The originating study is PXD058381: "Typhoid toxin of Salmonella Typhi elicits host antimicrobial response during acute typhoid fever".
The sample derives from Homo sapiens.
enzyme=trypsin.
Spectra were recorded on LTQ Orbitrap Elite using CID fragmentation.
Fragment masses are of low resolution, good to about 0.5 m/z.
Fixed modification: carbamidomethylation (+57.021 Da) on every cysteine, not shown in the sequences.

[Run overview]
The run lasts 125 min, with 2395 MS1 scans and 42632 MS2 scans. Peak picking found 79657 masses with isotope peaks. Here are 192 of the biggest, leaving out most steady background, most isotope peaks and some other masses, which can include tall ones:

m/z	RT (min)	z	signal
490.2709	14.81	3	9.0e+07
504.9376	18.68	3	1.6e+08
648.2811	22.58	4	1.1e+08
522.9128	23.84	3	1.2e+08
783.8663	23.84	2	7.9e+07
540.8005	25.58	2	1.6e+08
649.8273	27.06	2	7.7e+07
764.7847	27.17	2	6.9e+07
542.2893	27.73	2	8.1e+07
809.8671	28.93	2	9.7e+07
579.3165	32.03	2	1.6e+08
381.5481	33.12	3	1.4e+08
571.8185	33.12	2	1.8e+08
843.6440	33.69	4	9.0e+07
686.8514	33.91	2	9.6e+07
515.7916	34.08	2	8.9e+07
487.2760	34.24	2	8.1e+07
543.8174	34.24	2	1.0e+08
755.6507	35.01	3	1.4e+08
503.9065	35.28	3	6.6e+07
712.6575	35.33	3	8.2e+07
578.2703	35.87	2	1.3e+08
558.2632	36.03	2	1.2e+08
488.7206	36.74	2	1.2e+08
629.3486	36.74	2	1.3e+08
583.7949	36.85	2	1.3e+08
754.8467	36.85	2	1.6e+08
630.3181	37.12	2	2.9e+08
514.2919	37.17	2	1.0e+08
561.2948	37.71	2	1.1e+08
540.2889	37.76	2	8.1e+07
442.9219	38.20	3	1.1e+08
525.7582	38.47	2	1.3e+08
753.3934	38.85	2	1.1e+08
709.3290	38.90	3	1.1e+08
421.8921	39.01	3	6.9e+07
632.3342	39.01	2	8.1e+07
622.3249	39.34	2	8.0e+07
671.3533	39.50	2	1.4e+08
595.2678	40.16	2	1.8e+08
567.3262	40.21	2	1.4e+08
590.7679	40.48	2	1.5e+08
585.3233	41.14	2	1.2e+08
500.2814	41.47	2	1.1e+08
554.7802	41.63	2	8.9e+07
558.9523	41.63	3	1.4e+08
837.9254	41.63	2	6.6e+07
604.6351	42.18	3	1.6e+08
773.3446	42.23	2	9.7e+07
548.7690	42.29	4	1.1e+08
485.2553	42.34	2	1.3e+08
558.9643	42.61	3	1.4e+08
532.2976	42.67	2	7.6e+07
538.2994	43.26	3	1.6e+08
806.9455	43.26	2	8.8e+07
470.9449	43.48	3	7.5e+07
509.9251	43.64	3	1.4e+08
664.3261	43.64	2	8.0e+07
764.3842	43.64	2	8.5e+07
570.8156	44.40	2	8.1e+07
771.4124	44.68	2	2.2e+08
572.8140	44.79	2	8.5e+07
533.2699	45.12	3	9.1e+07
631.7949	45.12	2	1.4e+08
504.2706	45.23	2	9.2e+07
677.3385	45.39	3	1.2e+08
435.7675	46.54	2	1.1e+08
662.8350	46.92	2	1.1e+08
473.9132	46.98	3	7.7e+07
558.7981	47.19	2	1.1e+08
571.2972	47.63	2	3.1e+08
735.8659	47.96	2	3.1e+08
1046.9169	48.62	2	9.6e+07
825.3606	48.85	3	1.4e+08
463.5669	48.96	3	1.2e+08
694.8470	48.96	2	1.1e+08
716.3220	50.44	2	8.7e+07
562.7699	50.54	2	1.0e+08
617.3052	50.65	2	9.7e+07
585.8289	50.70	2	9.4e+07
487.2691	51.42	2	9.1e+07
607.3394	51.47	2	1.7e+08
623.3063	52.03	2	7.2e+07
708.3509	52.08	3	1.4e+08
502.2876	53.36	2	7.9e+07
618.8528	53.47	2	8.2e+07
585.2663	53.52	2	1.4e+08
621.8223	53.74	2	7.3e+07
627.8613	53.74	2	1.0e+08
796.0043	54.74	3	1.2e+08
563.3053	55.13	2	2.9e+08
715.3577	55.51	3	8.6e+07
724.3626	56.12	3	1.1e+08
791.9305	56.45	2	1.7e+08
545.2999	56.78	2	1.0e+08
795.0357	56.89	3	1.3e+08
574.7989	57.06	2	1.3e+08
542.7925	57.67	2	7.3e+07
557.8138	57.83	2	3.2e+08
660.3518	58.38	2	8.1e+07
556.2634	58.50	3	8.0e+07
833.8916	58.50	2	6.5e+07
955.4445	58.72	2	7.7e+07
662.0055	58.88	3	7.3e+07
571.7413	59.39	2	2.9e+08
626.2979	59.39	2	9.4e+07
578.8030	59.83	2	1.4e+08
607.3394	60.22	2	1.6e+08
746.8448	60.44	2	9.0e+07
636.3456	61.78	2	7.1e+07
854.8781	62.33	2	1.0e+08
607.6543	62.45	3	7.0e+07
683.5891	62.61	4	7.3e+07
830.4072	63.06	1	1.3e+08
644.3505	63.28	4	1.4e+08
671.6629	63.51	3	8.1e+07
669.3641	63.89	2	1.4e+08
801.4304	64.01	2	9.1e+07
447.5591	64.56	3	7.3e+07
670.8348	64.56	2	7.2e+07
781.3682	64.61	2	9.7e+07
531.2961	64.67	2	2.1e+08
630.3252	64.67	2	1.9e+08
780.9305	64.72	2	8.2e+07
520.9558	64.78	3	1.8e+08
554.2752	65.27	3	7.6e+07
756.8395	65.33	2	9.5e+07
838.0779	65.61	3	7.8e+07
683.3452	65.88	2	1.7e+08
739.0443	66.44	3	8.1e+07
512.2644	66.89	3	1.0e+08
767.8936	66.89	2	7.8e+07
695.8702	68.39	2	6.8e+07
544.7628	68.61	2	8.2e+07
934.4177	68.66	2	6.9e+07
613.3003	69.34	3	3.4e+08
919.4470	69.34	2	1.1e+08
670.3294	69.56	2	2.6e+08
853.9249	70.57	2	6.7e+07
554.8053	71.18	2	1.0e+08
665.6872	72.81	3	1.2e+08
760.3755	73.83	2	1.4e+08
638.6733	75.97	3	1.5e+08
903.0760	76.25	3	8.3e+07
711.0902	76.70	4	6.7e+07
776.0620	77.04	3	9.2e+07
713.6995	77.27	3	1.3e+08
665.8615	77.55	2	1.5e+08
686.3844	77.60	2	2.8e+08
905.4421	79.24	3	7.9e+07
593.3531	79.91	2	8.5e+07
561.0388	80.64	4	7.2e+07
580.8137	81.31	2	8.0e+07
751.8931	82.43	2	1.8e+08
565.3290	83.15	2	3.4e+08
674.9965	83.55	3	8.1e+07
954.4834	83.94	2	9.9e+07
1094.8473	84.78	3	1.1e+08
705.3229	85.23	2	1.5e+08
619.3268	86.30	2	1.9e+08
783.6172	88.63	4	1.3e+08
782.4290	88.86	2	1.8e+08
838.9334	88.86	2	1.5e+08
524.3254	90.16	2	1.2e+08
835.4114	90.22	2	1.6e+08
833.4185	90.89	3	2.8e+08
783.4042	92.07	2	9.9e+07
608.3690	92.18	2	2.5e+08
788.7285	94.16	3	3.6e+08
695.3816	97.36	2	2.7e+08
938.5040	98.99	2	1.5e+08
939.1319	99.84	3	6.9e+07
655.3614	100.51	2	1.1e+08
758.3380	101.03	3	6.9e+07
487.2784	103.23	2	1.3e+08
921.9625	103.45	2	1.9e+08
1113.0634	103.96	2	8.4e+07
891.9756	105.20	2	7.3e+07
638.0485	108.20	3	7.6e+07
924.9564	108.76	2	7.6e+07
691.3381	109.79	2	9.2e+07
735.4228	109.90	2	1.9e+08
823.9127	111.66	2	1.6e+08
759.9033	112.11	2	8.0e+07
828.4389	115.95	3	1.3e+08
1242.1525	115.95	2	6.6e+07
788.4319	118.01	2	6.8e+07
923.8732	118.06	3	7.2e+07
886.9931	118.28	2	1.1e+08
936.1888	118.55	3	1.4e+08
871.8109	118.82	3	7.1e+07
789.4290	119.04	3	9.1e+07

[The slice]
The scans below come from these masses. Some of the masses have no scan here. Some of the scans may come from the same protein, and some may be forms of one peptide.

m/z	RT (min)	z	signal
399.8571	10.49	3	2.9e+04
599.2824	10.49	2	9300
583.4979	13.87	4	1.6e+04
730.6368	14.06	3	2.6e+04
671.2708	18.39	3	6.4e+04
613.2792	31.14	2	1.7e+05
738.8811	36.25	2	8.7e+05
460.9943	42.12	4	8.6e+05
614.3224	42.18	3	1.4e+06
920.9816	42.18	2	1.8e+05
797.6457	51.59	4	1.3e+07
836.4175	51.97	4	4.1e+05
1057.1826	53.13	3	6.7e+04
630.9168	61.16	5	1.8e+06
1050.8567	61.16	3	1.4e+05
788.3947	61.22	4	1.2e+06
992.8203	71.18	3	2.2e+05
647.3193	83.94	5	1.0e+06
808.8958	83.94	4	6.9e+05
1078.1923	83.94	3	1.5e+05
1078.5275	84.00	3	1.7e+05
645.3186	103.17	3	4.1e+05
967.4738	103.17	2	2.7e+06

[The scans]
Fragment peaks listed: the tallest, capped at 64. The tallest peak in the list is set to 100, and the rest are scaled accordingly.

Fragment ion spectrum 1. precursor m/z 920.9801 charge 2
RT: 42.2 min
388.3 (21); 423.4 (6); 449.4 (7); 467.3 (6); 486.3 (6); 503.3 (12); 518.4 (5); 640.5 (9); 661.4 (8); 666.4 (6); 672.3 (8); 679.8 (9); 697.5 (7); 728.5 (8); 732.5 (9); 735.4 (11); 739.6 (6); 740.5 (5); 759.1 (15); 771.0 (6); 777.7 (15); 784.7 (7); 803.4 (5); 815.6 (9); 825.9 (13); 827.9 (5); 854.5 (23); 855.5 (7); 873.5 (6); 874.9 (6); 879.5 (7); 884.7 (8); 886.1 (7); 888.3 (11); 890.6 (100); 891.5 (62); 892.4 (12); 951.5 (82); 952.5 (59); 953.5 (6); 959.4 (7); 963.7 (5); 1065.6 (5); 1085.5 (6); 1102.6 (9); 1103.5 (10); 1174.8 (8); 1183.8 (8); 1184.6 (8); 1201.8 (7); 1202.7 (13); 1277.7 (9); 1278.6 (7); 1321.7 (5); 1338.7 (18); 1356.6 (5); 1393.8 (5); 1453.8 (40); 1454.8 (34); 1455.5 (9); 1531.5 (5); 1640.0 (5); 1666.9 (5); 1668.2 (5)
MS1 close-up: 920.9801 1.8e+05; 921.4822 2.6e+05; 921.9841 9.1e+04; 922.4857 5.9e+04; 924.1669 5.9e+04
Peptide matches:
1. WSVLPRPDLHHDVNR: 0.99
Ions assigned:
388.3 (21) <y3+>; 423.4 (6) <?>; 449.4 (7) <?>; 467.3 (6) <?>; 486.3 (6) <?>; 503.3 (12) <y4+>; 518.4 (5) <?>; 640.5 (9) <y5+>; 661.4 (8) <?>; 666.4 (6) <?>; 672.3 (8) <?>; 679.8 (9) <?>; 697.5 (7) <?>; 728.5 (8) <?>; 732.5 (9) <?>; 735.4 (11) <?>; 739.6 (6) <b6+>; 740.5 (5) <?>; 759.1 (15) <?>; 771.0 (6) <?>; 777.7 (15) <?>; 784.7 (7) <y13++>; 803.4 (5) <?>; 815.6 (9) <?>; 825.9 (13) <?>; 827.9 (5) <y14++>; 854.5 (23) <?>; 855.5 (7) <?>; 873.5 (6) <y7-NH3+>; 874.9 (6) <?>; 879.5 (7) <?>; 884.7 (8) <?>; 886.1 (7) <?>; 888.3 (11) <?>; 890.6 (100) <y7+>; 891.5 (62) <y7+ iso1>; 892.4 (12) <?>; 951.5 (82) <b8+>; 952.5 (59) <b8+ iso1>; 953.5 (6) <?>; 959.4 (7) <?>; 963.7 (5) <?>; 1065.6 (5) <?>; 1085.5 (6) <y9-NH3+>; 1102.6 (9) <y9+>; 1103.5 (10) <?>; 1174.8 (8) <?>; 1183.8 (8) <b10-H2O+>; 1184.6 (8) <b10-NH3+>; 1201.8 (7) <b10+>; 1202.7 (13) <?>; 1277.7 (9) <?>; 1278.6 (7) <?>; 1321.7 (5) <b11-NH3+>; 1338.7 (18) <b11+>; 1356.6 (5) <?>; 1393.8 (5) <?>; 1453.8 (40) <b12+>; 1454.8 (34) <b12+ iso1>; 1455.5 (9) <?>; 1531.5 (5) <?>; 1640.0 (5) <?>; 1666.9 (5) <b14+>; 1668.2 (5) <?>

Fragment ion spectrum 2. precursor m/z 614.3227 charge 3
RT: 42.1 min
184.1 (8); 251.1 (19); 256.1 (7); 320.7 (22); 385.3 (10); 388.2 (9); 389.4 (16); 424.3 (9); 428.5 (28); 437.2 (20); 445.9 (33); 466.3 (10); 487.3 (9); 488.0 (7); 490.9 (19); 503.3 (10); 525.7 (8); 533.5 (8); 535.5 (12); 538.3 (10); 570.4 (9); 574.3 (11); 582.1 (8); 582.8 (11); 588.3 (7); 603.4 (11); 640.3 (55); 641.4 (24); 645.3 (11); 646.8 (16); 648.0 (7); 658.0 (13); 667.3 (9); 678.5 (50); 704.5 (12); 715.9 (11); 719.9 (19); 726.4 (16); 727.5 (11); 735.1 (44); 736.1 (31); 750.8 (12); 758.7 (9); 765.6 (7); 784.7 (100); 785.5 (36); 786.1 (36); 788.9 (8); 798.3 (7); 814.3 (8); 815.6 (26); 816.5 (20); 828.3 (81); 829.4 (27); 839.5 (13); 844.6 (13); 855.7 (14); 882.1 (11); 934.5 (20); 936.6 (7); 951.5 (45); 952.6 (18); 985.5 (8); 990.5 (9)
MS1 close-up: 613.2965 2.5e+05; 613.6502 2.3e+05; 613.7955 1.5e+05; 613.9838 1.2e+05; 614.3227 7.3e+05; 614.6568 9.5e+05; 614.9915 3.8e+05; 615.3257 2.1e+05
Same neutral mass as scan 1, in a different charge state and at about the same time. Recurring here: that scan's b8+, y3+, y5+, y13++ and y14++.
Peptide matches:
1. WSVLPRPDLHHDVNR: 0.99
Ions assigned:
184.1 (8) <?>; 251.1 (19) <?>; 256.1 (7) <b2-H2O+>; 320.7 (22) <y5++>; 385.3 (10) <?>; 388.2 (9) <y3+>; 389.4 (16) <y6++>; 424.3 (9) <?>; 428.5 (28) <?>; 437.2 (20) <?>; 445.9 (33) <y7++>; 466.3 (10) <?>; 487.3 (9) <?>; 488.0 (7) <?>; 490.9 (19) <?>; 503.3 (10) <y4+ or y8++>; 525.7 (8) <?>; 533.5 (8) <?>; 535.5 (12) <?>; 538.3 (10) <?>; 570.4 (9) <?>; 574.3 (11) <?>; 582.1 (8) <?>; 582.8 (11) <?>; 588.3 (7) <?>; 603.4 (11) <?>; 640.3 (55) <y5+>; 641.4 (24) <y5+ iso1>; 645.3 (11) <?>; 646.8 (16) <?>; 648.0 (7) <?>; 658.0 (13) <?>; 667.3 (9) <?>; 678.5 (50) <y11++>; 704.5 (12) <?>; 715.9 (11) <?>; 719.9 (19) <?>; 726.4 (16) <?>; 727.5 (11) <?>; 735.1 (44) <y12++>; 736.1 (31) <?>; 750.8 (12) <?>; 758.7 (9) <?>; 765.6 (7) <?>; 784.7 (100) <y13++>; 785.5 (36) <?>; 786.1 (36) <?>; 788.9 (8) <?>; 798.3 (7) <?>; 814.3 (8) <?>; 815.6 (26) <?>; 816.5 (20) <?>; 828.3 (81) <y14++>; 829.4 (27) <?>; 839.5 (13) <?>; 844.6 (13) <?>; 855.7 (14) <?>; 882.1 (11) <?>; 934.5 (20) <?>; 936.6 (7) <?>; 951.5 (45) <b8+>; 952.6 (18) <b8+ iso1>; 985.5 (8) <?>; 990.5 (9) <?>

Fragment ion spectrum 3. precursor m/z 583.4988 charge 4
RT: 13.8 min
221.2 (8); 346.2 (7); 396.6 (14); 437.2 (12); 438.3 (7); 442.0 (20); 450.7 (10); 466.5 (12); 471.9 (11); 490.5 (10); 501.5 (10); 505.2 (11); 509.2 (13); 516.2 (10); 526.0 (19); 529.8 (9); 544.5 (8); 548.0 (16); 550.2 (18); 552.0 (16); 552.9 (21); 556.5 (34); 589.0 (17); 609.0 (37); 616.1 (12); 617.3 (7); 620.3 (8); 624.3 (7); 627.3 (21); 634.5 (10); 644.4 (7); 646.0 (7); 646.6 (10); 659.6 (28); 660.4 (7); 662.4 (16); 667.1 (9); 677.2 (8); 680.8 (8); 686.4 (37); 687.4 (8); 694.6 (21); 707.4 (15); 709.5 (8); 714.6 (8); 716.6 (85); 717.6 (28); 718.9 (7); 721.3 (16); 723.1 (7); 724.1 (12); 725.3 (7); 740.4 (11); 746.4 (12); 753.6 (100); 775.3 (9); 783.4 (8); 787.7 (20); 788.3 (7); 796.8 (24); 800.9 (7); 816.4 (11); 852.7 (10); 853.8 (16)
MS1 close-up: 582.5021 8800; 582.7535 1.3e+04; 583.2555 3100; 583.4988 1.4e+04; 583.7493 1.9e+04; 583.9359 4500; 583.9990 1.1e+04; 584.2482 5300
Peptide matches:
1. CNGHASLCNTNTGKCFCTTK: 0.99
Ions assigned:
221.2 (8) <?>; 346.2 (7) <?>; 396.6 (14) <?>; 437.2 (12) <?>; 438.3 (7) <?>; 442.0 (20) <?>; 450.7 (10) <b8++>; 466.5 (12) <?>; 471.9 (11) <?>; 490.5 (10) <?>; 501.5 (10) <?>; 505.2 (11) <?>; 509.2 (13) <y4+>; 516.2 (10) <?>; 526.0 (19) <?>; 529.8 (9) <?>; 544.5 (8) <?>; 548.0 (16) <?>; 550.2 (18) <?>; 552.0 (16) <?>; 552.9 (21) <?>; 556.5 (34) <?>; 589.0 (17) <?>; 609.0 (37) <y10++>; 616.1 (12) <?>; 617.3 (7) <?>; 620.3 (8) <?>; 624.3 (7) <?>; 627.3 (21) <b6+>; 634.5 (10) <?>; 644.4 (7) <?>; 646.0 (7) <?>; 646.6 (10) <?>; 659.6 (28) <y11++>; 660.4 (7) <?>; 662.4 (16) <?>; 667.1 (9) <?>; 677.2 (8) <?>; 680.8 (8) <?>; 686.4 (37) <y18+++>; 687.4 (8) <?>; 694.6 (21) <b13++>; 707.4 (15) <?>; 709.5 (8) <?>; 714.6 (8) <?>; 716.6 (85) <y12++>; 717.6 (28) <?>; 718.9 (7) <?>; 721.3 (16) <?>; 723.1 (7) <?>; 724.1 (12) <?>; 725.3 (7) <?>; 740.4 (11) <b7+>; 746.4 (12) <?>; 753.6 (100) <?>; 775.3 (9) <?>; 783.4 (8) <?>; 787.7 (20) <?>; 788.3 (7) <?>; 796.8 (24) <?>; 800.9 (7) <?>; 816.4 (11) <y6+>; 852.7 (10) <?>; 853.8 (16) <?>

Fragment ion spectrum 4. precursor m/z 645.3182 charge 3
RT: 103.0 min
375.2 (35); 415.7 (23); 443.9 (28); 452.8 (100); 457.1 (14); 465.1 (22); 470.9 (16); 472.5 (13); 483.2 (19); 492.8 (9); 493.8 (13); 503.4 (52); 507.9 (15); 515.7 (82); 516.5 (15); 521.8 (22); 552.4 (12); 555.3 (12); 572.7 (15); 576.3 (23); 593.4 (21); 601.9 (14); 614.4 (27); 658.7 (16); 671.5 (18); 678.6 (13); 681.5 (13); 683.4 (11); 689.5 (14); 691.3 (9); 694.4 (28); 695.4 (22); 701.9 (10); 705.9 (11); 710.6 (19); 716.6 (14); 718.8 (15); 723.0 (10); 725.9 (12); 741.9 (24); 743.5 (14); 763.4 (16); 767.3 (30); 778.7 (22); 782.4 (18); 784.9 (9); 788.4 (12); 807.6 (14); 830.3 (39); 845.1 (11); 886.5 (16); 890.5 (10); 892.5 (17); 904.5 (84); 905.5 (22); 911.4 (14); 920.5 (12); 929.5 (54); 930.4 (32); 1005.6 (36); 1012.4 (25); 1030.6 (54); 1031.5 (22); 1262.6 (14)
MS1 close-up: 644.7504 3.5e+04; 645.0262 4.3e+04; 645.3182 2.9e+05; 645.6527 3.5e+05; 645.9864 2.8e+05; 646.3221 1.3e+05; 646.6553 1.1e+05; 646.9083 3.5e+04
Peptide matches:
1. M[+15.9949]SLDYGFVTPLTSMSIR: 0.99
Ions assigned:
375.2 (35) <y3+>; 415.7 (23) <?>; 443.9 (28) <?>; 452.8 (100) <y8++>; 457.1 (14) <?>; 465.1 (22) <?>; 470.9 (16) <?>; 472.5 (13) <?>; 483.2 (19) <?>; 492.8 (9) <?>; 493.8 (13) <?>; 503.4 (52) <y9++>; 507.9 (15) <?>; 515.7 (82) <b9++>; 516.5 (15) <?>; 521.8 (22) <?>; 552.4 (12) <?>; 555.3 (12) <?>; 572.7 (15) <?>; 576.3 (23) <y5-NH3+>; 593.4 (21) <y5+>; 601.9 (14) <?>; 614.4 (27) <?>; 658.7 (16) <?>; 671.5 (18) <b12++>; 678.6 (13) <?>; 681.5 (13) <?>; 683.4 (11) <b6+>; 689.5 (14) <?>; 691.3 (9) <?>; 694.4 (28) <y6+>; 695.4 (22) <?>; 701.9 (10) <?>; 705.9 (11) <?>; 710.6 (19) <?>; 716.6 (14) <?>; 718.8 (15) <?>; 723.0 (10) <?>; 725.9 (12) <?>; 741.9 (24) <?>; 743.5 (14) <?>; 763.4 (16) <?>; 767.3 (30) <?>; 778.7 (22) <?>; 782.4 (18) <?>; 784.9 (9) <?>; 788.4 (12) <?>; 807.6 (14) <y7+>; 830.3 (39) <b7+>; 845.1 (11) <?>; 886.5 (16) <?>; 890.5 (10) <?>; 892.5 (17) <?>; 904.5 (84) <y8+>; 905.5 (22) <y8+ iso1>; 911.4 (14) <?>; 920.5 (12) <?>; 929.5 (54) <b8+>; 930.4 (32) <b8+ iso1>; 1005.6 (36) <y9+>; 1012.4 (25) <?>; 1030.6 (54) <b9+>; 1031.5 (22) <b9+ iso1>; 1262.6 (14) <?>

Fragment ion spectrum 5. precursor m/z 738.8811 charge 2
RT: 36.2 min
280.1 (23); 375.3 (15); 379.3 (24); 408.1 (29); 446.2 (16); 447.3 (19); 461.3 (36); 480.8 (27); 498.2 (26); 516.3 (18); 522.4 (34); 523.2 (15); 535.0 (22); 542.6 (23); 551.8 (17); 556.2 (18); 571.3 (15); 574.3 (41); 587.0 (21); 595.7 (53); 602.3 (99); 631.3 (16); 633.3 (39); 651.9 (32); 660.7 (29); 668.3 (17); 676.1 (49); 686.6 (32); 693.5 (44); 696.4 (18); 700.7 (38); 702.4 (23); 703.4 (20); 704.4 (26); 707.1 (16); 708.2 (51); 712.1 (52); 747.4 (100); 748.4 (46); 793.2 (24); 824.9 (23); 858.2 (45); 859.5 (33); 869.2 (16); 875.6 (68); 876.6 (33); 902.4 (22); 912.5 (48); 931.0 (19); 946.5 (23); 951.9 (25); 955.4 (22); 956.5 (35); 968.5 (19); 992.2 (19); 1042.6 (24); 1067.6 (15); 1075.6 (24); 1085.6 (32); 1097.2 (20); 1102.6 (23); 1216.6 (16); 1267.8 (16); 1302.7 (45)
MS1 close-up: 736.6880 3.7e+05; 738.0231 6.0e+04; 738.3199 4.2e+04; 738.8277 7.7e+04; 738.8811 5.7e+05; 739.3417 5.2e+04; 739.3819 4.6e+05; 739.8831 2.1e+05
Peptide matches:
1. [+27.9949]-TSAGTRQPQFISR: 0.80
2. TS[+27.9949]AGTRQPQFISR: 0.05
Ions assigned for the leading candidate:
280.1 (23) <?>; 375.3 (15) <y3+>; 379.3 (24) <?>; 408.1 (29) <?>; 446.2 (16) <b5+>; 447.3 (19) <?>; 461.3 (36) <?>; 480.8 (27) <?>; 498.2 (26) <?>; 516.3 (18) <y8++>; 522.4 (34) <y4+>; 523.2 (15) <y4+ iso1>; 535.0 (22) <?>; 542.6 (23) <?>; 551.8 (17) <?>; 556.2 (18) <?>; 571.3 (15) <?>; 574.3 (41) <?>; 587.0 (21) <?>; 595.7 (53) <y10++>; 602.3 (99) <b6+>; 631.3 (16) <?>; 633.3 (39) <?>; 651.9 (32) <b12++>; 660.7 (29) <?>; 668.3 (17) <?>; 676.1 (49) <?>; 686.6 (32) <?>; 693.5 (44) <?>; 696.4 (18) <?>; 700.7 (38) <?>; 702.4 (23) <?>; 703.4 (20) <?>; 704.4 (26) <?>; 707.1 (16) <?>; 708.2 (51) <?>; 712.1 (52) <?>; 747.4 (100) <y6+>; 748.4 (46) <y6+ iso1>; 793.2 (24) <?>; 824.9 (23) <?>; 858.2 (45) <?>; 859.5 (33) <?>; 869.2 (16) <?>; 875.6 (68) <y7+>; 876.6 (33) <y7+ iso1>; 902.4 (22) <?>; 912.5 (48) <?>; 931.0 (19) <?>; 946.5 (23) <?>; 951.9 (25) <?>; 955.4 (22) <b9+>; 956.5 (35) <?>; 968.5 (19) <?>; 992.2 (19) <?>; 1042.6 (24) <?>; 1067.6 (15) <?>; 1075.6 (24) <?>; 1085.6 (32) <?>; 1097.2 (20) <?>; 1102.6 (23) <b10+>; 1216.6 (16) <?>; 1267.8 (16) <?>; 1302.7 (45) <b12+>

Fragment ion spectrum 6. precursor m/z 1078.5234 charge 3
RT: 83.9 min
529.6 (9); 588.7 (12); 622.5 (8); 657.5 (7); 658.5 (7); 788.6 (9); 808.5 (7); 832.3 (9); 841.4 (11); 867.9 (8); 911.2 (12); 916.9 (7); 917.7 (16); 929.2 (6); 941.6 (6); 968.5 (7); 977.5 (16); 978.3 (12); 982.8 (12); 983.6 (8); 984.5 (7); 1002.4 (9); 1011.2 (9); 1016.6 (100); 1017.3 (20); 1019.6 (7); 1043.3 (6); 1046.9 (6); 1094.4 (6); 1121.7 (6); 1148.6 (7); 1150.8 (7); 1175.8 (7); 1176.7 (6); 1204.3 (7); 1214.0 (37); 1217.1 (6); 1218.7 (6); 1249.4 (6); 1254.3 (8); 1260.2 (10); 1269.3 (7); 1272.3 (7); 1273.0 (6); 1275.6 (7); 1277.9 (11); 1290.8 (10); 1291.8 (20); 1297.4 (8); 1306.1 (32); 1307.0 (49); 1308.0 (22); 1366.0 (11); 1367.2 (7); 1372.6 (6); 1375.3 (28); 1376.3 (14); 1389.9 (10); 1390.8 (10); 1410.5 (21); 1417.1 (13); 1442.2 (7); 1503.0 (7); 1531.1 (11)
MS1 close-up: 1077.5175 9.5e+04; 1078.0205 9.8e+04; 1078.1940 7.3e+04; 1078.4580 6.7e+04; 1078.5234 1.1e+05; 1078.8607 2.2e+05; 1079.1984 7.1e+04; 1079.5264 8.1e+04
Peptide matches:
1. ADVQAHGEGQ[+0.9840]EFSITCLVDEEEMKKLLR: 0.40
2. ADVQAHGEGQEFSITCLVDEEEMKKLLR as its M+1 isotope: 0.15
Ions assigned for the leading candidate:
529.6 (9) <y4+>; 588.7 (12) <y9++ or y14+++>; 622.5 (8) <b6+>; 657.5 (7) <y5+>; 658.5 (7) <?>; 788.6 (9) <y6+>; 808.5 (7) <b8+>; 832.3 (9) <y13++>; 841.4 (11) <?>; 867.9 (8) <?>; 911.2 (12) <?>; 916.9 (7) <?>; 917.7 (16) <y7+>; 929.2 (6) <?>; 941.6 (6) <?>; 968.5 (7) <?>; 977.5 (16) <?>; 978.3 (12) <?>; 982.8 (12) <y16++>; 983.6 (8) <?>; 984.5 (7) <?>; 1002.4 (9) <?>; 1011.2 (9) <?>; 1016.6 (100) <y26+++>; 1017.3 (20) <?>; 1019.6 (7) <?>; 1043.3 (6) <?>; 1046.9 (6) <?>; 1094.4 (6) <?>; 1121.7 (6) <?>; 1148.6 (7) <?>; 1150.8 (7) <?>; 1175.8 (7) <y9+>; 1176.7 (6) <y9+ iso1>; 1204.3 (7) <?>; 1214.0 (37) <y20++>; 1217.1 (6) <?>; 1218.7 (6) <?>; 1249.4 (6) <?>; 1254.3 (8) <?>; 1260.2 (10) <?>; 1269.3 (7) <y21-H2O++>; 1272.3 (7) <?>; 1273.0 (6) <?>; 1275.6 (7) <?>; 1277.9 (11) <?>; 1290.8 (10) <y10+>; 1291.8 (20) <?>; 1297.4 (8) <?>; 1306.1 (32) <?>; 1307.0 (49) <y22++>; 1308.0 (22) <?>; 1366.0 (11) <?>; 1367.2 (7) <?>; 1372.6 (6) <?>; 1375.3 (28) <y23++>; 1376.3 (14) <?>; 1389.9 (10) <y11+>; 1390.8 (10) <y11+ iso1>; 1410.5 (21) <?>; 1417.1 (13) <b25++>; 1442.2 (7) <?>; 1503.0 (7) <y12+>; 1531.1 (11) <?>

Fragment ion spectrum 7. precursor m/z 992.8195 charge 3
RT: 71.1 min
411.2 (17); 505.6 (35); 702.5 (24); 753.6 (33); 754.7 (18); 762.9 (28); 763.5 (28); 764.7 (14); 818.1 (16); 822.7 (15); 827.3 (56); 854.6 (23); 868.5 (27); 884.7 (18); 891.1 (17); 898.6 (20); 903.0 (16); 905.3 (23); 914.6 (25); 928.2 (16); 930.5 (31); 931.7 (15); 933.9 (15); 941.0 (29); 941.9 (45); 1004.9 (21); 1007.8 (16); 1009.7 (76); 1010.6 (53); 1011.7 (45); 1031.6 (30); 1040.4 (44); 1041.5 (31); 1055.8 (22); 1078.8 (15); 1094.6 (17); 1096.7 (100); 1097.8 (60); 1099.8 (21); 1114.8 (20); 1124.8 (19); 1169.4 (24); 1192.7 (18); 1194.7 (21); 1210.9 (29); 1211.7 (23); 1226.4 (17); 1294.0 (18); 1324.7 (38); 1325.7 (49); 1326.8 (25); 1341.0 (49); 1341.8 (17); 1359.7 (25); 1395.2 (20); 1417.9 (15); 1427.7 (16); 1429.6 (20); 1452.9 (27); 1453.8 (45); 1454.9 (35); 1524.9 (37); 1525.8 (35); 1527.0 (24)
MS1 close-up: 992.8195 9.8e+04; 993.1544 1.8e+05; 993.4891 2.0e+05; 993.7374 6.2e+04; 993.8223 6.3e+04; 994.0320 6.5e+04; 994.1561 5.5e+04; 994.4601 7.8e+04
Peptide matches:
1. GMADQD[-18.0106]GLKPTIDKPSEDSPPLEMLGPR: 0.15
2. GMAD[-18.0106]QDGLKPTIDKPSEDSPPLEMLGPR: 0.15
Ions assigned for the leading candidate:
411.2 (17) <?>; 505.6 (35) <y9++>; 702.5 (24) <y6+>; 753.6 (33) <?>; 754.7 (18) <?>; 762.9 (28) <y14++>; 763.5 (28) <?>; 764.7 (14) <?>; 818.1 (16) <y15-H2O++>; 822.7 (15) <?>; 827.3 (56) <y15++>; 854.6 (23) <?>; 868.5 (27) <y24+++>; 884.7 (18) <y16++>; 891.1 (17) <?>; 898.6 (20) <b9+>; 903.0 (16) <?>; 905.3 (23) <?>; 914.6 (25) <?>; 928.2 (16) <?>; 930.5 (31) <y26+++>; 931.7 (15) <?>; 933.9 (15) <?>; 941.0 (29) <b18++ or y17++>; 941.9 (45) <?>; 1004.9 (21) <?>; 1007.8 (16) <?>; 1009.7 (76) <y9+>; 1010.6 (53) <y9+ iso1>; 1011.7 (45) <?>; 1031.6 (30) <?>; 1040.4 (44) <y19++>; 1041.5 (31) <?>; 1055.8 (22) <?>; 1078.8 (15) <y10-H2O+ or b11-H2O+>; 1094.6 (17) <?>; 1096.7 (100) <y10+ or b11+>; 1097.8 (60) <?>; 1099.8 (21) <?>; 1114.8 (20) <?>; 1124.8 (19) <?>; 1169.4 (24) <?>; 1192.7 (18) <b12-NH3+>; 1194.7 (21) <y11-NH3+>; 1210.9 (29) <?>; 1211.7 (23) <y11+>; 1226.4 (17) <?>; 1294.0 (18) <?>; 1324.7 (38) <b13+ or b25++>; 1325.7 (49) <?>; 1326.8 (25) <?>; 1341.0 (49) <?>; 1341.8 (17) <?>; 1359.7 (25) <?>; 1395.2 (20) <?>; 1417.9 (15) <?>; 1427.7 (16) <y13+>; 1429.6 (20) <?>; 1452.9 (27) <b14+>; 1453.8 (45) <?>; 1454.9 (35) <?>; 1524.9 (37) <y14+>; 1525.8 (35) <y14+ iso1>; 1527.0 (24) <?>

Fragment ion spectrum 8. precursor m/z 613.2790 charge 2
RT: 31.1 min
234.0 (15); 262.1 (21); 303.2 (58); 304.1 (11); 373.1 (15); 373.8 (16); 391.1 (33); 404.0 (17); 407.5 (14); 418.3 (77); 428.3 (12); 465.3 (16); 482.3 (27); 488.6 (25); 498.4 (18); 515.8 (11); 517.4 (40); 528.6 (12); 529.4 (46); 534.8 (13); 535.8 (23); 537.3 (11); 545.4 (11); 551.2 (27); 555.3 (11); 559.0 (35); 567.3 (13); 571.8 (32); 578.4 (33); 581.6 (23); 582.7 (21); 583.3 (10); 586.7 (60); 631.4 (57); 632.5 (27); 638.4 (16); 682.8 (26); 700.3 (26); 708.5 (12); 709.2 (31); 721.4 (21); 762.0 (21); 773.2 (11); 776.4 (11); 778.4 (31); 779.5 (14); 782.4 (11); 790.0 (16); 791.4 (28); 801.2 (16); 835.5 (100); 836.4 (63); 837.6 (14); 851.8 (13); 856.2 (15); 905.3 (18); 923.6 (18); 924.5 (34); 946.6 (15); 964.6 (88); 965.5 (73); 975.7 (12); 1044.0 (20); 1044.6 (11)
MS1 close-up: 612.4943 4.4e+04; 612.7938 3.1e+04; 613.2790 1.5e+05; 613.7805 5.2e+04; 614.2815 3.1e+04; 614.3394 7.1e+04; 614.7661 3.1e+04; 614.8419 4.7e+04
Peptide matches:
1. CTEGFNVDK[+27.9949]K: 0.70
2. CTEGFNVDKK[+27.9949]: 0.20
Ions assigned for the leading candidate:
234.0 (15) <?>; 262.1 (21) <b2+>; 303.2 (58) <y2+>; 304.1 (11) <?>; 373.1 (15) <?>; 373.8 (16) <?>; 391.1 (33) <b3+>; 404.0 (17) <?>; 407.5 (14) <?>; 418.3 (77) <y3+>; 428.3 (12) <?>; 465.3 (16) <?>; 482.3 (27) <?>; 488.6 (25) <?>; 498.4 (18) <?>; 515.8 (11) <?>; 517.4 (40) <y4+>; 528.6 (12) <?>; 529.4 (46) <?>; 534.8 (13) <?>; 535.8 (23) <?>; 537.3 (11) <?>; 545.4 (11) <?>; 551.2 (27) <?>; 555.3 (11) <?>; 559.0 (35) <?>; 567.3 (13) <a5+>; 571.8 (32) <?>; 578.4 (33) <?>; 581.6 (23) <?>; 582.7 (21) <?>; 583.3 (10) <?>; 586.7 (60) <?>; 631.4 (57) <y5+>; 632.5 (27) <y5+ iso1>; 638.4 (16) <?>; 682.8 (26) <?>; 700.3 (26) <?>; 708.5 (12) <?>; 709.2 (31) <b6+>; 721.4 (21) <?>; 762.0 (21) <?>; 773.2 (11) <?>; 776.4 (11) <?>; 778.4 (31) <y6+>; 779.5 (14) <y6+ iso1>; 782.4 (11) <?>; 790.0 (16) <?>; 791.4 (28) <b7-NH3+>; 801.2 (16) <?>; 835.5 (100) <y7+>; 836.4 (63) <y7+ iso1>; 837.6 (14) <?>; 851.8 (13) <?>; 856.2 (15) <?>; 905.3 (18) <b8-H2O+>; 923.6 (18) <b8+>; 924.5 (34) <?>; 946.6 (15) <y8-H2O+>; 964.6 (88) <y8+>; 965.5 (73) <?>; 975.7 (12) <?>; 1044.0 (20) <?>; 1044.6 (11) <?>

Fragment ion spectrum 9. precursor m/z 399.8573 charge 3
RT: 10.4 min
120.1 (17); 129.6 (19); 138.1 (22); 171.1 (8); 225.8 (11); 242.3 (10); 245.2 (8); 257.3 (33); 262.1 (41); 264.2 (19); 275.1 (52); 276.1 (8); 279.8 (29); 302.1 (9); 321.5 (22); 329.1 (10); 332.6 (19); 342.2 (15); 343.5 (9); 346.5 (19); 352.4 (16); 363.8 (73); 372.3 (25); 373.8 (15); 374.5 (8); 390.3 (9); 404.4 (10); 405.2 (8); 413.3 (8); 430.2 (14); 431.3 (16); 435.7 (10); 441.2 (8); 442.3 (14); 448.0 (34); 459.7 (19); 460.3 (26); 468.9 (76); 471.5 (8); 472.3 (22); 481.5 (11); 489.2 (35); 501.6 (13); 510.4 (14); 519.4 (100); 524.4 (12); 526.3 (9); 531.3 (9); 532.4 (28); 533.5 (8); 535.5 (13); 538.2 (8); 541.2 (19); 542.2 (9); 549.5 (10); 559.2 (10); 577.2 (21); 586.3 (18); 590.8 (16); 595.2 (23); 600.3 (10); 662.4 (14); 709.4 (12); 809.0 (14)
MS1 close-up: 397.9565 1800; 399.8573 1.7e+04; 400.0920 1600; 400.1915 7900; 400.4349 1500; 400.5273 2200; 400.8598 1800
Peptide matches:
1. CTEGFNVDKK: 0.99
Ions assigned:
120.1 (17) <Imm-F>; 129.6 (19) <?>; 138.1 (22) <?>; 171.1 (8) <?>; 225.8 (11) <?>; 242.3 (10) <?>; 245.2 (8) <?>; 257.3 (33) <y2-H2O+>; 262.1 (41) <b2+>; 264.2 (19) <?>; 275.1 (52) <y2+>; 276.1 (8) <?>; 279.8 (29) <?>; 302.1 (9) <y5++>; 321.5 (22) <?>; 329.1 (10) <?>; 332.6 (19) <?>; 342.2 (15) <?>; 343.5 (9) <?>; 346.5 (19) <?>; 352.4 (16) <?>; 363.8 (73) <?>; 372.3 (25) <?>; 373.8 (15) <?>; 374.5 (8) <?>; 390.3 (9) <y3+>; 404.4 (10) <y7++>; 405.2 (8) <?>; 413.3 (8) <?>; 430.2 (14) <b4-H2O+>; 431.3 (16) <?>; 435.7 (10) <?>; 441.2 (8) <?>; 442.3 (14) <?>; 448.0 (34) <b4+>; 459.7 (19) <?>; 460.3 (26) <?>; 468.9 (76) <y8++>; 471.5 (8) <?>; 472.3 (22) <?>; 481.5 (11) <?>; 489.2 (35) <y4+>; 501.6 (13) <?>; 510.4 (14) <?>; 519.4 (100) <y9++>; 524.4 (12) <?>; 526.3 (9) <b9++>; 531.3 (9) <?>; 532.4 (28) <?>; 533.5 (8) <?>; 535.5 (13) <?>; 538.2 (8) <?>; 541.2 (19) <?>; 542.2 (9) <?>; 549.5 (10) <?>; 559.2 (10) <?>; 577.2 (21) <?>; 586.3 (18) <?>; 590.8 (16) <?>; 595.2 (23) <b5+>; 600.3 (10) <?>; 662.4 (14) <?>; 709.4 (12) <?>; 809.0 (14) <?>

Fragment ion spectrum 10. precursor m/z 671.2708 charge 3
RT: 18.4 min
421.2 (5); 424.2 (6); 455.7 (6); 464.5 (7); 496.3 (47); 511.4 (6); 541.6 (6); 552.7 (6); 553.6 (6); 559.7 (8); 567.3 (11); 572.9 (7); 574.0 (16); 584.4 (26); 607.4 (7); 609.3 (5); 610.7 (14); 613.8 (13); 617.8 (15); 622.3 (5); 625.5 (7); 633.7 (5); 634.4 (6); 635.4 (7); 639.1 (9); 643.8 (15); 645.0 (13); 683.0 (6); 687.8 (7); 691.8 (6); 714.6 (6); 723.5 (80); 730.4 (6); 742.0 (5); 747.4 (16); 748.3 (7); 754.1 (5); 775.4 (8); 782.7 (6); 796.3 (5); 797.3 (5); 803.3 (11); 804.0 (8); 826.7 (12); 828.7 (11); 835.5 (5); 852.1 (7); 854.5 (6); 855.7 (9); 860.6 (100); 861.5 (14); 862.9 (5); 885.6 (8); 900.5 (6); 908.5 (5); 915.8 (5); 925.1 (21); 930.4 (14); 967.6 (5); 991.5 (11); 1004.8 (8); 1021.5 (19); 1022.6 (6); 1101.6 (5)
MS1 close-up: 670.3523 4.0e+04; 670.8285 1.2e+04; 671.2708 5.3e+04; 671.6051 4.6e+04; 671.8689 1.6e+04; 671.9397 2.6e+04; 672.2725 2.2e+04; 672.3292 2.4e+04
Peptide matches:
1. YENCPKDNPM[+15.9949]YYCNK: 0.99
Ions assigned:
421.2 (5) <y3+>; 424.2 (6) <?>; 455.7 (6) <?>; 464.5 (7) <?>; 496.3 (47) <y7++>; 511.4 (6) <b8++>; 541.6 (6) <?>; 552.7 (6) <?>; 553.6 (6) <?>; 559.7 (8) <?>; 567.3 (11) <b4+>; 572.9 (7) <?>; 574.0 (16) <y13+++>; 584.4 (26) <y4+>; 607.4 (7) <?>; 609.3 (5) <?>; 610.7 (14) <y9++>; 613.8 (13) <?>; 617.8 (15) <?>; 622.3 (5) <?>; 625.5 (7) <?>; 633.7 (5) <?>; 634.4 (6) <?>; 635.4 (7) <?>; 639.1 (9) <?>; 643.8 (15) <?>; 645.0 (13) <?>; 683.0 (6) <?>; 687.8 (7) <?>; 691.8 (6) <?>; 714.6 (6) <?>; 723.5 (80) <y11++>; 730.4 (6) <y5-NH3+>; 742.0 (5) <?>; 747.4 (16) <y5+>; 748.3 (7) <y5+ iso1>; 754.1 (5) <?>; 775.4 (8) <b6-NH3+>; 782.7 (6) <?>; 796.3 (5) <?>; 797.3 (5) <?>; 803.3 (11) <y12++>; 804.0 (8) <?>; 826.7 (12) <?>; 828.7 (11) <?>; 835.5 (5) <?>; 852.1 (7) <?>; 854.5 (6) <?>; 855.7 (9) <?>; 860.6 (100) <y13++>; 861.5 (14) <?>; 862.9 (5) <?>; 885.6 (8) <?>; 900.5 (6) <?>; 908.5 (5) <?>; 915.8 (5) <?>; 925.1 (21) <y14++>; 930.4 (14) <?>; 967.6 (5) <?>; 991.5 (11) <y7+>; 1004.8 (8) <?>; 1021.5 (19) <b8+>; 1022.6 (6) <b8+ iso1>; 1101.6 (5) <?>

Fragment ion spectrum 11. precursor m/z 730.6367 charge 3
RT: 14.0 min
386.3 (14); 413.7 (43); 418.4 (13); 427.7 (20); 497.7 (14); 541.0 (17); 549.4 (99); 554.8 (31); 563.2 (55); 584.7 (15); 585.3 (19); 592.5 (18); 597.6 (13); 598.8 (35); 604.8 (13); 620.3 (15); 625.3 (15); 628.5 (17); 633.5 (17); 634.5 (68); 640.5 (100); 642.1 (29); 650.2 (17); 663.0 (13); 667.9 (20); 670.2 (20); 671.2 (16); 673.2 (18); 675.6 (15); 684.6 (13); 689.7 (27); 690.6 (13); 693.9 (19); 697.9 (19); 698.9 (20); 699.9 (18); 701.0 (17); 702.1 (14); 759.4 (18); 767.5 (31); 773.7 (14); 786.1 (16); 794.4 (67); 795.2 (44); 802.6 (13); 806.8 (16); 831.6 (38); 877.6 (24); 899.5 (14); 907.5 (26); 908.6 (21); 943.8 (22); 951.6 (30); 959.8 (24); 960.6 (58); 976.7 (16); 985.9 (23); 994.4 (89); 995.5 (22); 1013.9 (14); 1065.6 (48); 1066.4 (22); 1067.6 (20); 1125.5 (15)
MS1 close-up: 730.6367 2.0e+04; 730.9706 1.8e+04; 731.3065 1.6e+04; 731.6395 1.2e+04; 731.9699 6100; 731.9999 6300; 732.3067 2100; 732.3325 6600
Peptide matches: not identified

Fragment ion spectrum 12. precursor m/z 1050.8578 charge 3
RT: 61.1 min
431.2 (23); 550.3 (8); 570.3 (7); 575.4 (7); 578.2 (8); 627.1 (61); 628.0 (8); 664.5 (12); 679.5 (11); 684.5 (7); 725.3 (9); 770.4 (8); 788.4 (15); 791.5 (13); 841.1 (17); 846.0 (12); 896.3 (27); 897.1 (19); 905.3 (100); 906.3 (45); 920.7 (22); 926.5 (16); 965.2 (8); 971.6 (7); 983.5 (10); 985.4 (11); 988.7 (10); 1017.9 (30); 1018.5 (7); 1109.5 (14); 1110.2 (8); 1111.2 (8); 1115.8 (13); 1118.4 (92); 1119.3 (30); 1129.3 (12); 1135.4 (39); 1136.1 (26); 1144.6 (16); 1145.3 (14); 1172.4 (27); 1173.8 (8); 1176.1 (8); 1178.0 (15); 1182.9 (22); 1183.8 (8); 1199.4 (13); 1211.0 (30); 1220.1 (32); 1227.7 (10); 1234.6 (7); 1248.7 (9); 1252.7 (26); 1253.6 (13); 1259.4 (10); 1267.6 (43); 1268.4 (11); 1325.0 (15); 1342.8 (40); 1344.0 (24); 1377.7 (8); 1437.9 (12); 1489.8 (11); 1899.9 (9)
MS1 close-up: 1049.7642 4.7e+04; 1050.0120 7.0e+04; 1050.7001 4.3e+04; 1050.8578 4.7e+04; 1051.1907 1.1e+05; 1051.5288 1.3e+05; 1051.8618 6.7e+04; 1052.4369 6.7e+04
Peptide matches:
1. GMADQDGLKPTIDKPSEDSPPLEMLGPRR: 0.90
Ions assigned:
431.2 (23) <?>; 550.3 (8) <?>; 570.3 (7) <?>; 575.4 (7) <?>; 578.2 (8) <?>; 627.1 (61) <y11++>; 628.0 (8) <?>; 664.5 (12) <?>; 679.5 (11) <?>; 684.5 (7) <y12++>; 725.3 (9) <?>; 770.4 (8) <b8-H2O+>; 788.4 (15) <b8+>; 791.5 (13) <?>; 841.1 (17) <y15++>; 846.0 (12) <?>; 896.3 (27) <?>; 897.1 (19) <?>; 905.3 (100) <y16++>; 906.3 (45) <?>; 920.7 (22) <?>; 926.5 (16) <y25+++>; 965.2 (8) <?>; 971.6 (7) <y8+>; 983.5 (10) <?>; 985.4 (11) <?>; 988.7 (10) <?>; 1017.9 (30) <?>; 1018.5 (7) <?>; 1109.5 (14) <?>; 1110.2 (8) <?>; 1111.2 (8) <?>; 1115.8 (13) <?>; 1118.4 (92) <y20++>; 1119.3 (30) <?>; 1129.3 (12) <?>; 1135.4 (39) <?>; 1136.1 (26) <?>; 1144.6 (16) <?>; 1145.3 (14) <?>; 1172.4 (27) <?>; 1173.8 (8) <?>; 1176.1 (8) <?>; 1178.0 (15) <?>; 1182.9 (22) <?>; 1183.8 (8) <?>; 1199.4 (13) <?>; 1211.0 (30) <?>; 1220.1 (32) <?>; 1227.7 (10) <b12+>; 1234.6 (7) <y11-H2O+>; 1248.7 (9) <?>; 1252.7 (26) <y11+>; 1253.6 (13) <y11+ iso1>; 1259.4 (10) <?>; 1267.6 (43) <y23++>; 1268.4 (11) <?>; 1325.0 (15) <y24++ or b25-H2O++>; 1342.8 (40) <b13+>; 1344.0 (24) <b13+ iso1>; 1377.7 (8) <?>; 1437.9 (12) <?>; 1489.8 (11) <?>; 1899.9 (9) <?>

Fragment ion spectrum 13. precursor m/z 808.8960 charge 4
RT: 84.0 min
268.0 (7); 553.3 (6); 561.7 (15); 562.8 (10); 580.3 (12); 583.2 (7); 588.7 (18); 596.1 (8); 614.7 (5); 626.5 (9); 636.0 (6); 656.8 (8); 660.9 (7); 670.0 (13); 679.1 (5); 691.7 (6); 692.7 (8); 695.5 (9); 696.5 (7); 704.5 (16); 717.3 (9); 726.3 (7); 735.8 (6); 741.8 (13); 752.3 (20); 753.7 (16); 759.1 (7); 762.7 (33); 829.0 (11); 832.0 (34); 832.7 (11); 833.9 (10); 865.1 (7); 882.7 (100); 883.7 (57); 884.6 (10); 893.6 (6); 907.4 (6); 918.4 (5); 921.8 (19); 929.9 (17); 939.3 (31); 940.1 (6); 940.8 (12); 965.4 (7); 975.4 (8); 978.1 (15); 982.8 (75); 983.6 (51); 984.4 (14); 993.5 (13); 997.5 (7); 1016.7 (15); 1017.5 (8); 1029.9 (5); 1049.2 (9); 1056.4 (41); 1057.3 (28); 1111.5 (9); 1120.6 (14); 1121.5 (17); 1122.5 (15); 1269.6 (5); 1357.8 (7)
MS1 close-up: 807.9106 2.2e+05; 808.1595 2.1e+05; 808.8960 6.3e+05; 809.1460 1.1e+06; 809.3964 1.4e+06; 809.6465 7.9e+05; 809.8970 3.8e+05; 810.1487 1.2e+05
Peptide matches:
1. ADVQAHGEGQEFSITCLVDEEEMKKLLR: 0.90
Ions assigned:
268.0 (7) <b3-H2O+>; 553.3 (6) <?>; 561.7 (15) <b11++>; 562.8 (10) <?>; 580.3 (12) <?>; 583.2 (7) <?>; 588.7 (18) <y14+++ or y9++>; 596.1 (8) <?>; 614.7 (5) <?>; 626.5 (9) <y15+++ or b12-H2O++>; 636.0 (6) <?>; 656.8 (8) <?>; 660.9 (7) <?>; 670.0 (13) <?>; 679.1 (5) <?>; 691.7 (6) <?>; 692.7 (8) <?>; 695.5 (9) <y11++>; 696.5 (7) <?>; 704.5 (16) <y17+++>; 717.3 (9) <?>; 726.3 (7) <b14-H2O++>; 735.8 (6) <?>; 741.8 (13) <?>; 752.3 (20) <?>; 753.7 (16) <?>; 759.1 (7) <?>; 762.7 (33) <?>; 829.0 (11) <?>; 832.0 (34) <y13++>; 832.7 (11) <?>; 833.9 (10) <?>; 865.1 (7) <?>; 882.7 (100) <y14++>; 883.7 (57) <?>; 884.6 (10) <?>; 893.6 (6) <?>; 907.4 (6) <?>; 918.4 (5) <?>; 921.8 (19) <?>; 929.9 (17) <?>; 939.3 (31) <y15++>; 940.1 (6) <?>; 940.8 (12) <y24+++>; 965.4 (7) <a10+>; 975.4 (8) <b10-H2O+>; 978.1 (15) <?>; 982.8 (75) <y16++ or b26+++>; 983.6 (51) <?>; 984.4 (14) <?>; 993.5 (13) <b10+>; 997.5 (7) <?>; 1016.7 (15) <?>; 1017.5 (8) <?>; 1029.9 (5) <?>; 1049.2 (9) <?>; 1056.4 (41) <y17++>; 1057.3 (28) <?>; 1111.5 (9) <?>; 1120.6 (14) <y18++>; 1121.5 (17) <?>; 1122.5 (15) <?>; 1269.6 (5) <b12+>; 1357.8 (7) <?>

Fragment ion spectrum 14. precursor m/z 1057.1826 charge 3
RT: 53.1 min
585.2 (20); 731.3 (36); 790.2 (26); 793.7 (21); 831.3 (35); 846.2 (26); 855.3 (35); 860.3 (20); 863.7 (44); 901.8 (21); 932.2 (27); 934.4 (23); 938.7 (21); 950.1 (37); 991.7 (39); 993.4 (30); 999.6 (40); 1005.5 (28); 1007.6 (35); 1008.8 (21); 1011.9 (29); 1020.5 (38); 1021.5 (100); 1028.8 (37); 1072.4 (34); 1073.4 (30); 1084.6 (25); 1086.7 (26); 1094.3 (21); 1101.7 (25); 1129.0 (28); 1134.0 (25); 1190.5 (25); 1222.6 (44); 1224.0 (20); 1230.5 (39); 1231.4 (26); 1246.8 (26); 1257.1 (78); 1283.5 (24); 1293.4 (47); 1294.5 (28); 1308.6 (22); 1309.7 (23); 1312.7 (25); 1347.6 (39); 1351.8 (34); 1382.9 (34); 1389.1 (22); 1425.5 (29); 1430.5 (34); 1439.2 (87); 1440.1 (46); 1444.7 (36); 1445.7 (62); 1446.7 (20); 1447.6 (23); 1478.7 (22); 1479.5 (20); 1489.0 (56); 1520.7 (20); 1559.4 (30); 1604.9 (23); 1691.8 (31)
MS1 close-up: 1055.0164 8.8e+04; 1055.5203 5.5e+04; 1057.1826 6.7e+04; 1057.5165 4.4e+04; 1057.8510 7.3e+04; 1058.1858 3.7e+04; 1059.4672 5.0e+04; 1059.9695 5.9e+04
Peptide matches: not identified

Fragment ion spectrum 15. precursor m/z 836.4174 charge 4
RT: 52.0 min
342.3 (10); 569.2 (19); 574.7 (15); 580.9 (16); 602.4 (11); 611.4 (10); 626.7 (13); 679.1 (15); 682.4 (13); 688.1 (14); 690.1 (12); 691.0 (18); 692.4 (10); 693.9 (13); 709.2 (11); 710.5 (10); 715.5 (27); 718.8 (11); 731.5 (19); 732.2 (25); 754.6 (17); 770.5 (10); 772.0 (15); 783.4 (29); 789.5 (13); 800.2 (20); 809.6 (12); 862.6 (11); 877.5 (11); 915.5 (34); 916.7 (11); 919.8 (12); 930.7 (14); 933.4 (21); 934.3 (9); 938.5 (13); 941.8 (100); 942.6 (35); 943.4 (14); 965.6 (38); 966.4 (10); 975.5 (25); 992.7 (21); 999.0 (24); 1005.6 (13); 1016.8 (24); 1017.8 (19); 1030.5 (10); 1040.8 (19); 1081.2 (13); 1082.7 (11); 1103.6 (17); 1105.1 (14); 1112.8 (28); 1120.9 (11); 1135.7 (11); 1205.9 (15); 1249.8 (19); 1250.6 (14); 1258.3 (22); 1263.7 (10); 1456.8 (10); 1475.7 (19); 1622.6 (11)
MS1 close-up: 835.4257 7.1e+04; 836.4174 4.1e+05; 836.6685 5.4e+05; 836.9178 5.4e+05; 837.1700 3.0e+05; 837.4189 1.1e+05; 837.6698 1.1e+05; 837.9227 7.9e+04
Peptide matches:
1. [+27.9949]-KGHVLFRPTVSQQQSCPTCSTSLLNGHFK: 0.60
2. KGHVLFRPTVS[+27.9949]QQQSCPTCSTSLLNGHFK: 0.15
3. K[+27.9949]GHVLFRPTVSQQQSCPTCSTSLLNGHFK: 0.05
4. KGHVLFRPTVSQQQS[+27.9949]CPTCSTSLLNGHFK: 0.05
Ions assigned for the leading candidate:
342.3 (10) <?>; 569.2 (19) <?>; 574.7 (15) <?>; 580.9 (16) <?>; 602.4 (11) <y5+>; 611.4 (10) <?>; 626.7 (13) <?>; 679.1 (15) <?>; 682.4 (13) <?>; 688.1 (14) <?>; 690.1 (12) <b12++>; 691.0 (18) <?>; 692.4 (10) <?>; 693.9 (13) <?>; 709.2 (11) <?>; 710.5 (10) <b6+>; 715.5 (27) <y6+>; 718.8 (11) <?>; 731.5 (19) <y13++>; 732.2 (25) <?>; 754.6 (17) <?>; 770.5 (10) <?>; 772.0 (15) <?>; 783.4 (29) <?>; 789.5 (13) <?>; 800.2 (20) <?>; 809.6 (12) <?>; 862.6 (11) <?>; 877.5 (11) <?>; 915.5 (34) <y8+>; 916.7 (11) <y8+ iso1>; 919.8 (12) <?>; 930.7 (14) <?>; 933.4 (21) <?>; 934.3 (9) <?>; 938.5 (13) <?>; 941.8 (100) <b16++>; 942.6 (35) <?>; 943.4 (14) <?>; 965.6 (38) <?>; 966.4 (10) <?>; 975.5 (25) <?>; 992.7 (21) <?>; 999.0 (24) <?>; 1005.6 (13) <?>; 1016.8 (24) <y9+>; 1017.8 (19) <y9+ iso1>; 1030.5 (10) <?>; 1040.8 (19) <b18++>; 1081.2 (13) <?>; 1082.7 (11) <?>; 1103.6 (17) <y10+>; 1105.1 (14) <?>; 1112.8 (28) <?>; 1120.9 (11) <b19++>; 1135.7 (11) <?>; 1205.9 (15) <?>; 1249.8 (19) <?>; 1250.6 (14) <?>; 1258.3 (22) <b22++>; 1263.7 (10) <y11+>; 1456.8 (10) <b26++>; 1475.7 (19) <?>; 1622.6 (11) <?>

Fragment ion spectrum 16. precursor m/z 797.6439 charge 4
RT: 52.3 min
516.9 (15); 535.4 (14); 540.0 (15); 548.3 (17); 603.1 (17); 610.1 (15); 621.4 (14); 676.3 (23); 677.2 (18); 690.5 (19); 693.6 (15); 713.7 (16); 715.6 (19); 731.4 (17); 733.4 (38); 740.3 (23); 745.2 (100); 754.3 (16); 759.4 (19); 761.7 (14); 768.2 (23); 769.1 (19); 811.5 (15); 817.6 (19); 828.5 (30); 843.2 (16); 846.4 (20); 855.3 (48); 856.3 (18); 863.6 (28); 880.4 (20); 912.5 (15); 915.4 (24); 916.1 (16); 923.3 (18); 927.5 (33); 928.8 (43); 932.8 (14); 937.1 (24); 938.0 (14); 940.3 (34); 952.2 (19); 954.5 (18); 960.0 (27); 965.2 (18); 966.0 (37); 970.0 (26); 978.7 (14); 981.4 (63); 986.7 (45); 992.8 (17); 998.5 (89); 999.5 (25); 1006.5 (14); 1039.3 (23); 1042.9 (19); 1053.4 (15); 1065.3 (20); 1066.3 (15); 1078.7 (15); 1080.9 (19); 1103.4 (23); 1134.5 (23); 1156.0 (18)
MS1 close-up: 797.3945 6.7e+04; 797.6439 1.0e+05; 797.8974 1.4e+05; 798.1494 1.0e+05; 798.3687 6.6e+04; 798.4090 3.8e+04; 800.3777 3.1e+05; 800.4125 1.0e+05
Peptide matches:
1. GHVLFRPTVSQQQSCPTCSTSLLNGHFK as its M+1 isotope: 0.10
2. GHVLFRPTVSQQ[+0.9840]QSCPTCSTSLLNGHFK: 0.10
3. GHVLFRPTVSQ[+0.9840]QQSCPTCSTSLLNGHFK: 0.10
Ions assigned for the leading candidate:
516.9 (15) <?>; 535.4 (14) <?>; 540.0 (15) <?>; 548.3 (17) <?>; 603.1 (17) <?>; 610.1 (15) <?>; 621.4 (14) <?>; 676.3 (23) <?>; 677.2 (18) <?>; 690.5 (19) <?>; 693.6 (15) <?>; 713.7 (16) <?>; 715.6 (19) <?>; 731.4 (17) <?>; 733.4 (38) <?>; 740.3 (23) <?>; 745.2 (100) <?>; 754.3 (16) <?>; 759.4 (19) <?>; 761.7 (14) <?>; 768.2 (23) <?>; 769.1 (19) <?>; 811.5 (15) <y14++ or y7-NH3+>; 817.6 (19) <?>; 828.5 (30) <y7+>; 843.2 (16) <?>; 846.4 (20) <?>; 855.3 (48) <y15++>; 856.3 (18) <?>; 863.6 (28) <b15++>; 880.4 (20) <?>; 912.5 (15) <?>; 915.4 (24) <y8+>; 916.1 (16) <?>; 923.3 (18) <?>; 927.5 (33) <y24+++>; 928.8 (43) <?>; 932.8 (14) <?>; 937.1 (24) <?>; 938.0 (14) <?>; 940.3 (34) <?>; 952.2 (19) <?>; 954.5 (18) <?>; 960.0 (27) <?>; 965.2 (18) <?>; 966.0 (37) <?>; 970.0 (26) <?>; 978.7 (14) <?>; 981.4 (63) <?>; 986.7 (45) <?>; 992.8 (17) <?>; 998.5 (89) <y26+++ or y9-H2O+>; 999.5 (25) <?>; 1006.5 (14) <?>; 1039.3 (23) <?>; 1042.9 (19) <?>; 1053.4 (15) <?>; 1065.3 (20) <?>; 1066.3 (15) <?>; 1078.7 (15) <?>; 1080.9 (19) <?>; 1103.4 (23) <y10+>; 1134.5 (23) <?>; 1156.0 (18) <?>

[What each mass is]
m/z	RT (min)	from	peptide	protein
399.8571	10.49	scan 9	CTEGFNVDKK	VTN
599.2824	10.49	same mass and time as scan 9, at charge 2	CTEGFNVDKK	VTN
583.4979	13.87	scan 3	CNGHASLCNTNTGKCFCTTK	ATRN
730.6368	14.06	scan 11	not assigned	-
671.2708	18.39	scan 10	YENCPKDNPM[+15.9949]YYCNK	ATRN
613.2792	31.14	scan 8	CTEGFNVDK[+27.9949]K (site uncertain)	VTN
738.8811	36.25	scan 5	[+27.9949]-TSAGTRQPQFISR (site uncertain)	VTN
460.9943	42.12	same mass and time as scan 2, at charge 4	WSVLPRPDLHHDVNR	ATRN
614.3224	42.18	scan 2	WSVLPRPDLHHDVNR	ATRN
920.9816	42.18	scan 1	WSVLPRPDLHHDVNR	ATRN
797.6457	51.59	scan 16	GHVLFRPTVSQQQSCPTCSTSLLNGHFK as its M+1 isotope (only a guess)	ITIH1, if the peptide is right
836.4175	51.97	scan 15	[+27.9949]-KGHVLFRPTVSQQQSCPTCSTSLLNGHFK (site uncertain)	ITIH1
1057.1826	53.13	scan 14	not assigned	-
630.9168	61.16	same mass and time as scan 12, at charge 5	GMADQDGLKPTIDKPSEDSPPLEMLGPRR	ITIH1
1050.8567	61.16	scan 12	GMADQDGLKPTIDKPSEDSPPLEMLGPRR	ITIH1
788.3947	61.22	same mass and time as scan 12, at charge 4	GMADQDGLKPTIDKPSEDSPPLEMLGPRR	ITIH1
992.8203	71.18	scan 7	GMADQD[-18.0106]GLKPTIDKPSEDSPPLEMLGPR (only a guess)	ITIH1, if the peptide is right
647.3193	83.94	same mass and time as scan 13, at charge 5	ADVQAHGEGQEFSITCLVDEEEMKKLLR	ITIH1
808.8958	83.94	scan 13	ADVQAHGEGQEFSITCLVDEEEMKKLLR	ITIH1
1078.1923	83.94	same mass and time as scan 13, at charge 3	ADVQAHGEGQEFSITCLVDEEEMKKLLR	ITIH1
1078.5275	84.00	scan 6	ADVQAHGEGQ[+0.9840]EFSITCLVDEEEMKKLLR (only a guess)	ITIH1, if the peptide is right
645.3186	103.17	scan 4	M[+15.9949]SLDYGFVTPLTSMSIR	ITIH1
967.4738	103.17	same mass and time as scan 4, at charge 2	M[+15.9949]SLDYGFVTPLTSMSIR	ITIH1

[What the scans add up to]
- Scans 1, 2, 3 and 10: 3 peptides of Attractin (ATRN, O75882). These scans cover residues 600-614, 744-758 and 1111-1130 of its 1429 residues.
- Scans 4, 12, 13 and 15: 4 peptides of Inter-alpha-trypsin inhibitor heavy chain H1 (ITIH1, P19827). These scans cover residues 229-257, 525-552 and 596-641 of its 911 residues. Scans 6, 7 and 16 may belong here too.
- Scans 5, 8 and 9: 2 peptides of Vitronectin (VTN, P04004). These scans cover residues 28-37 and 325-337 of its 478 residues.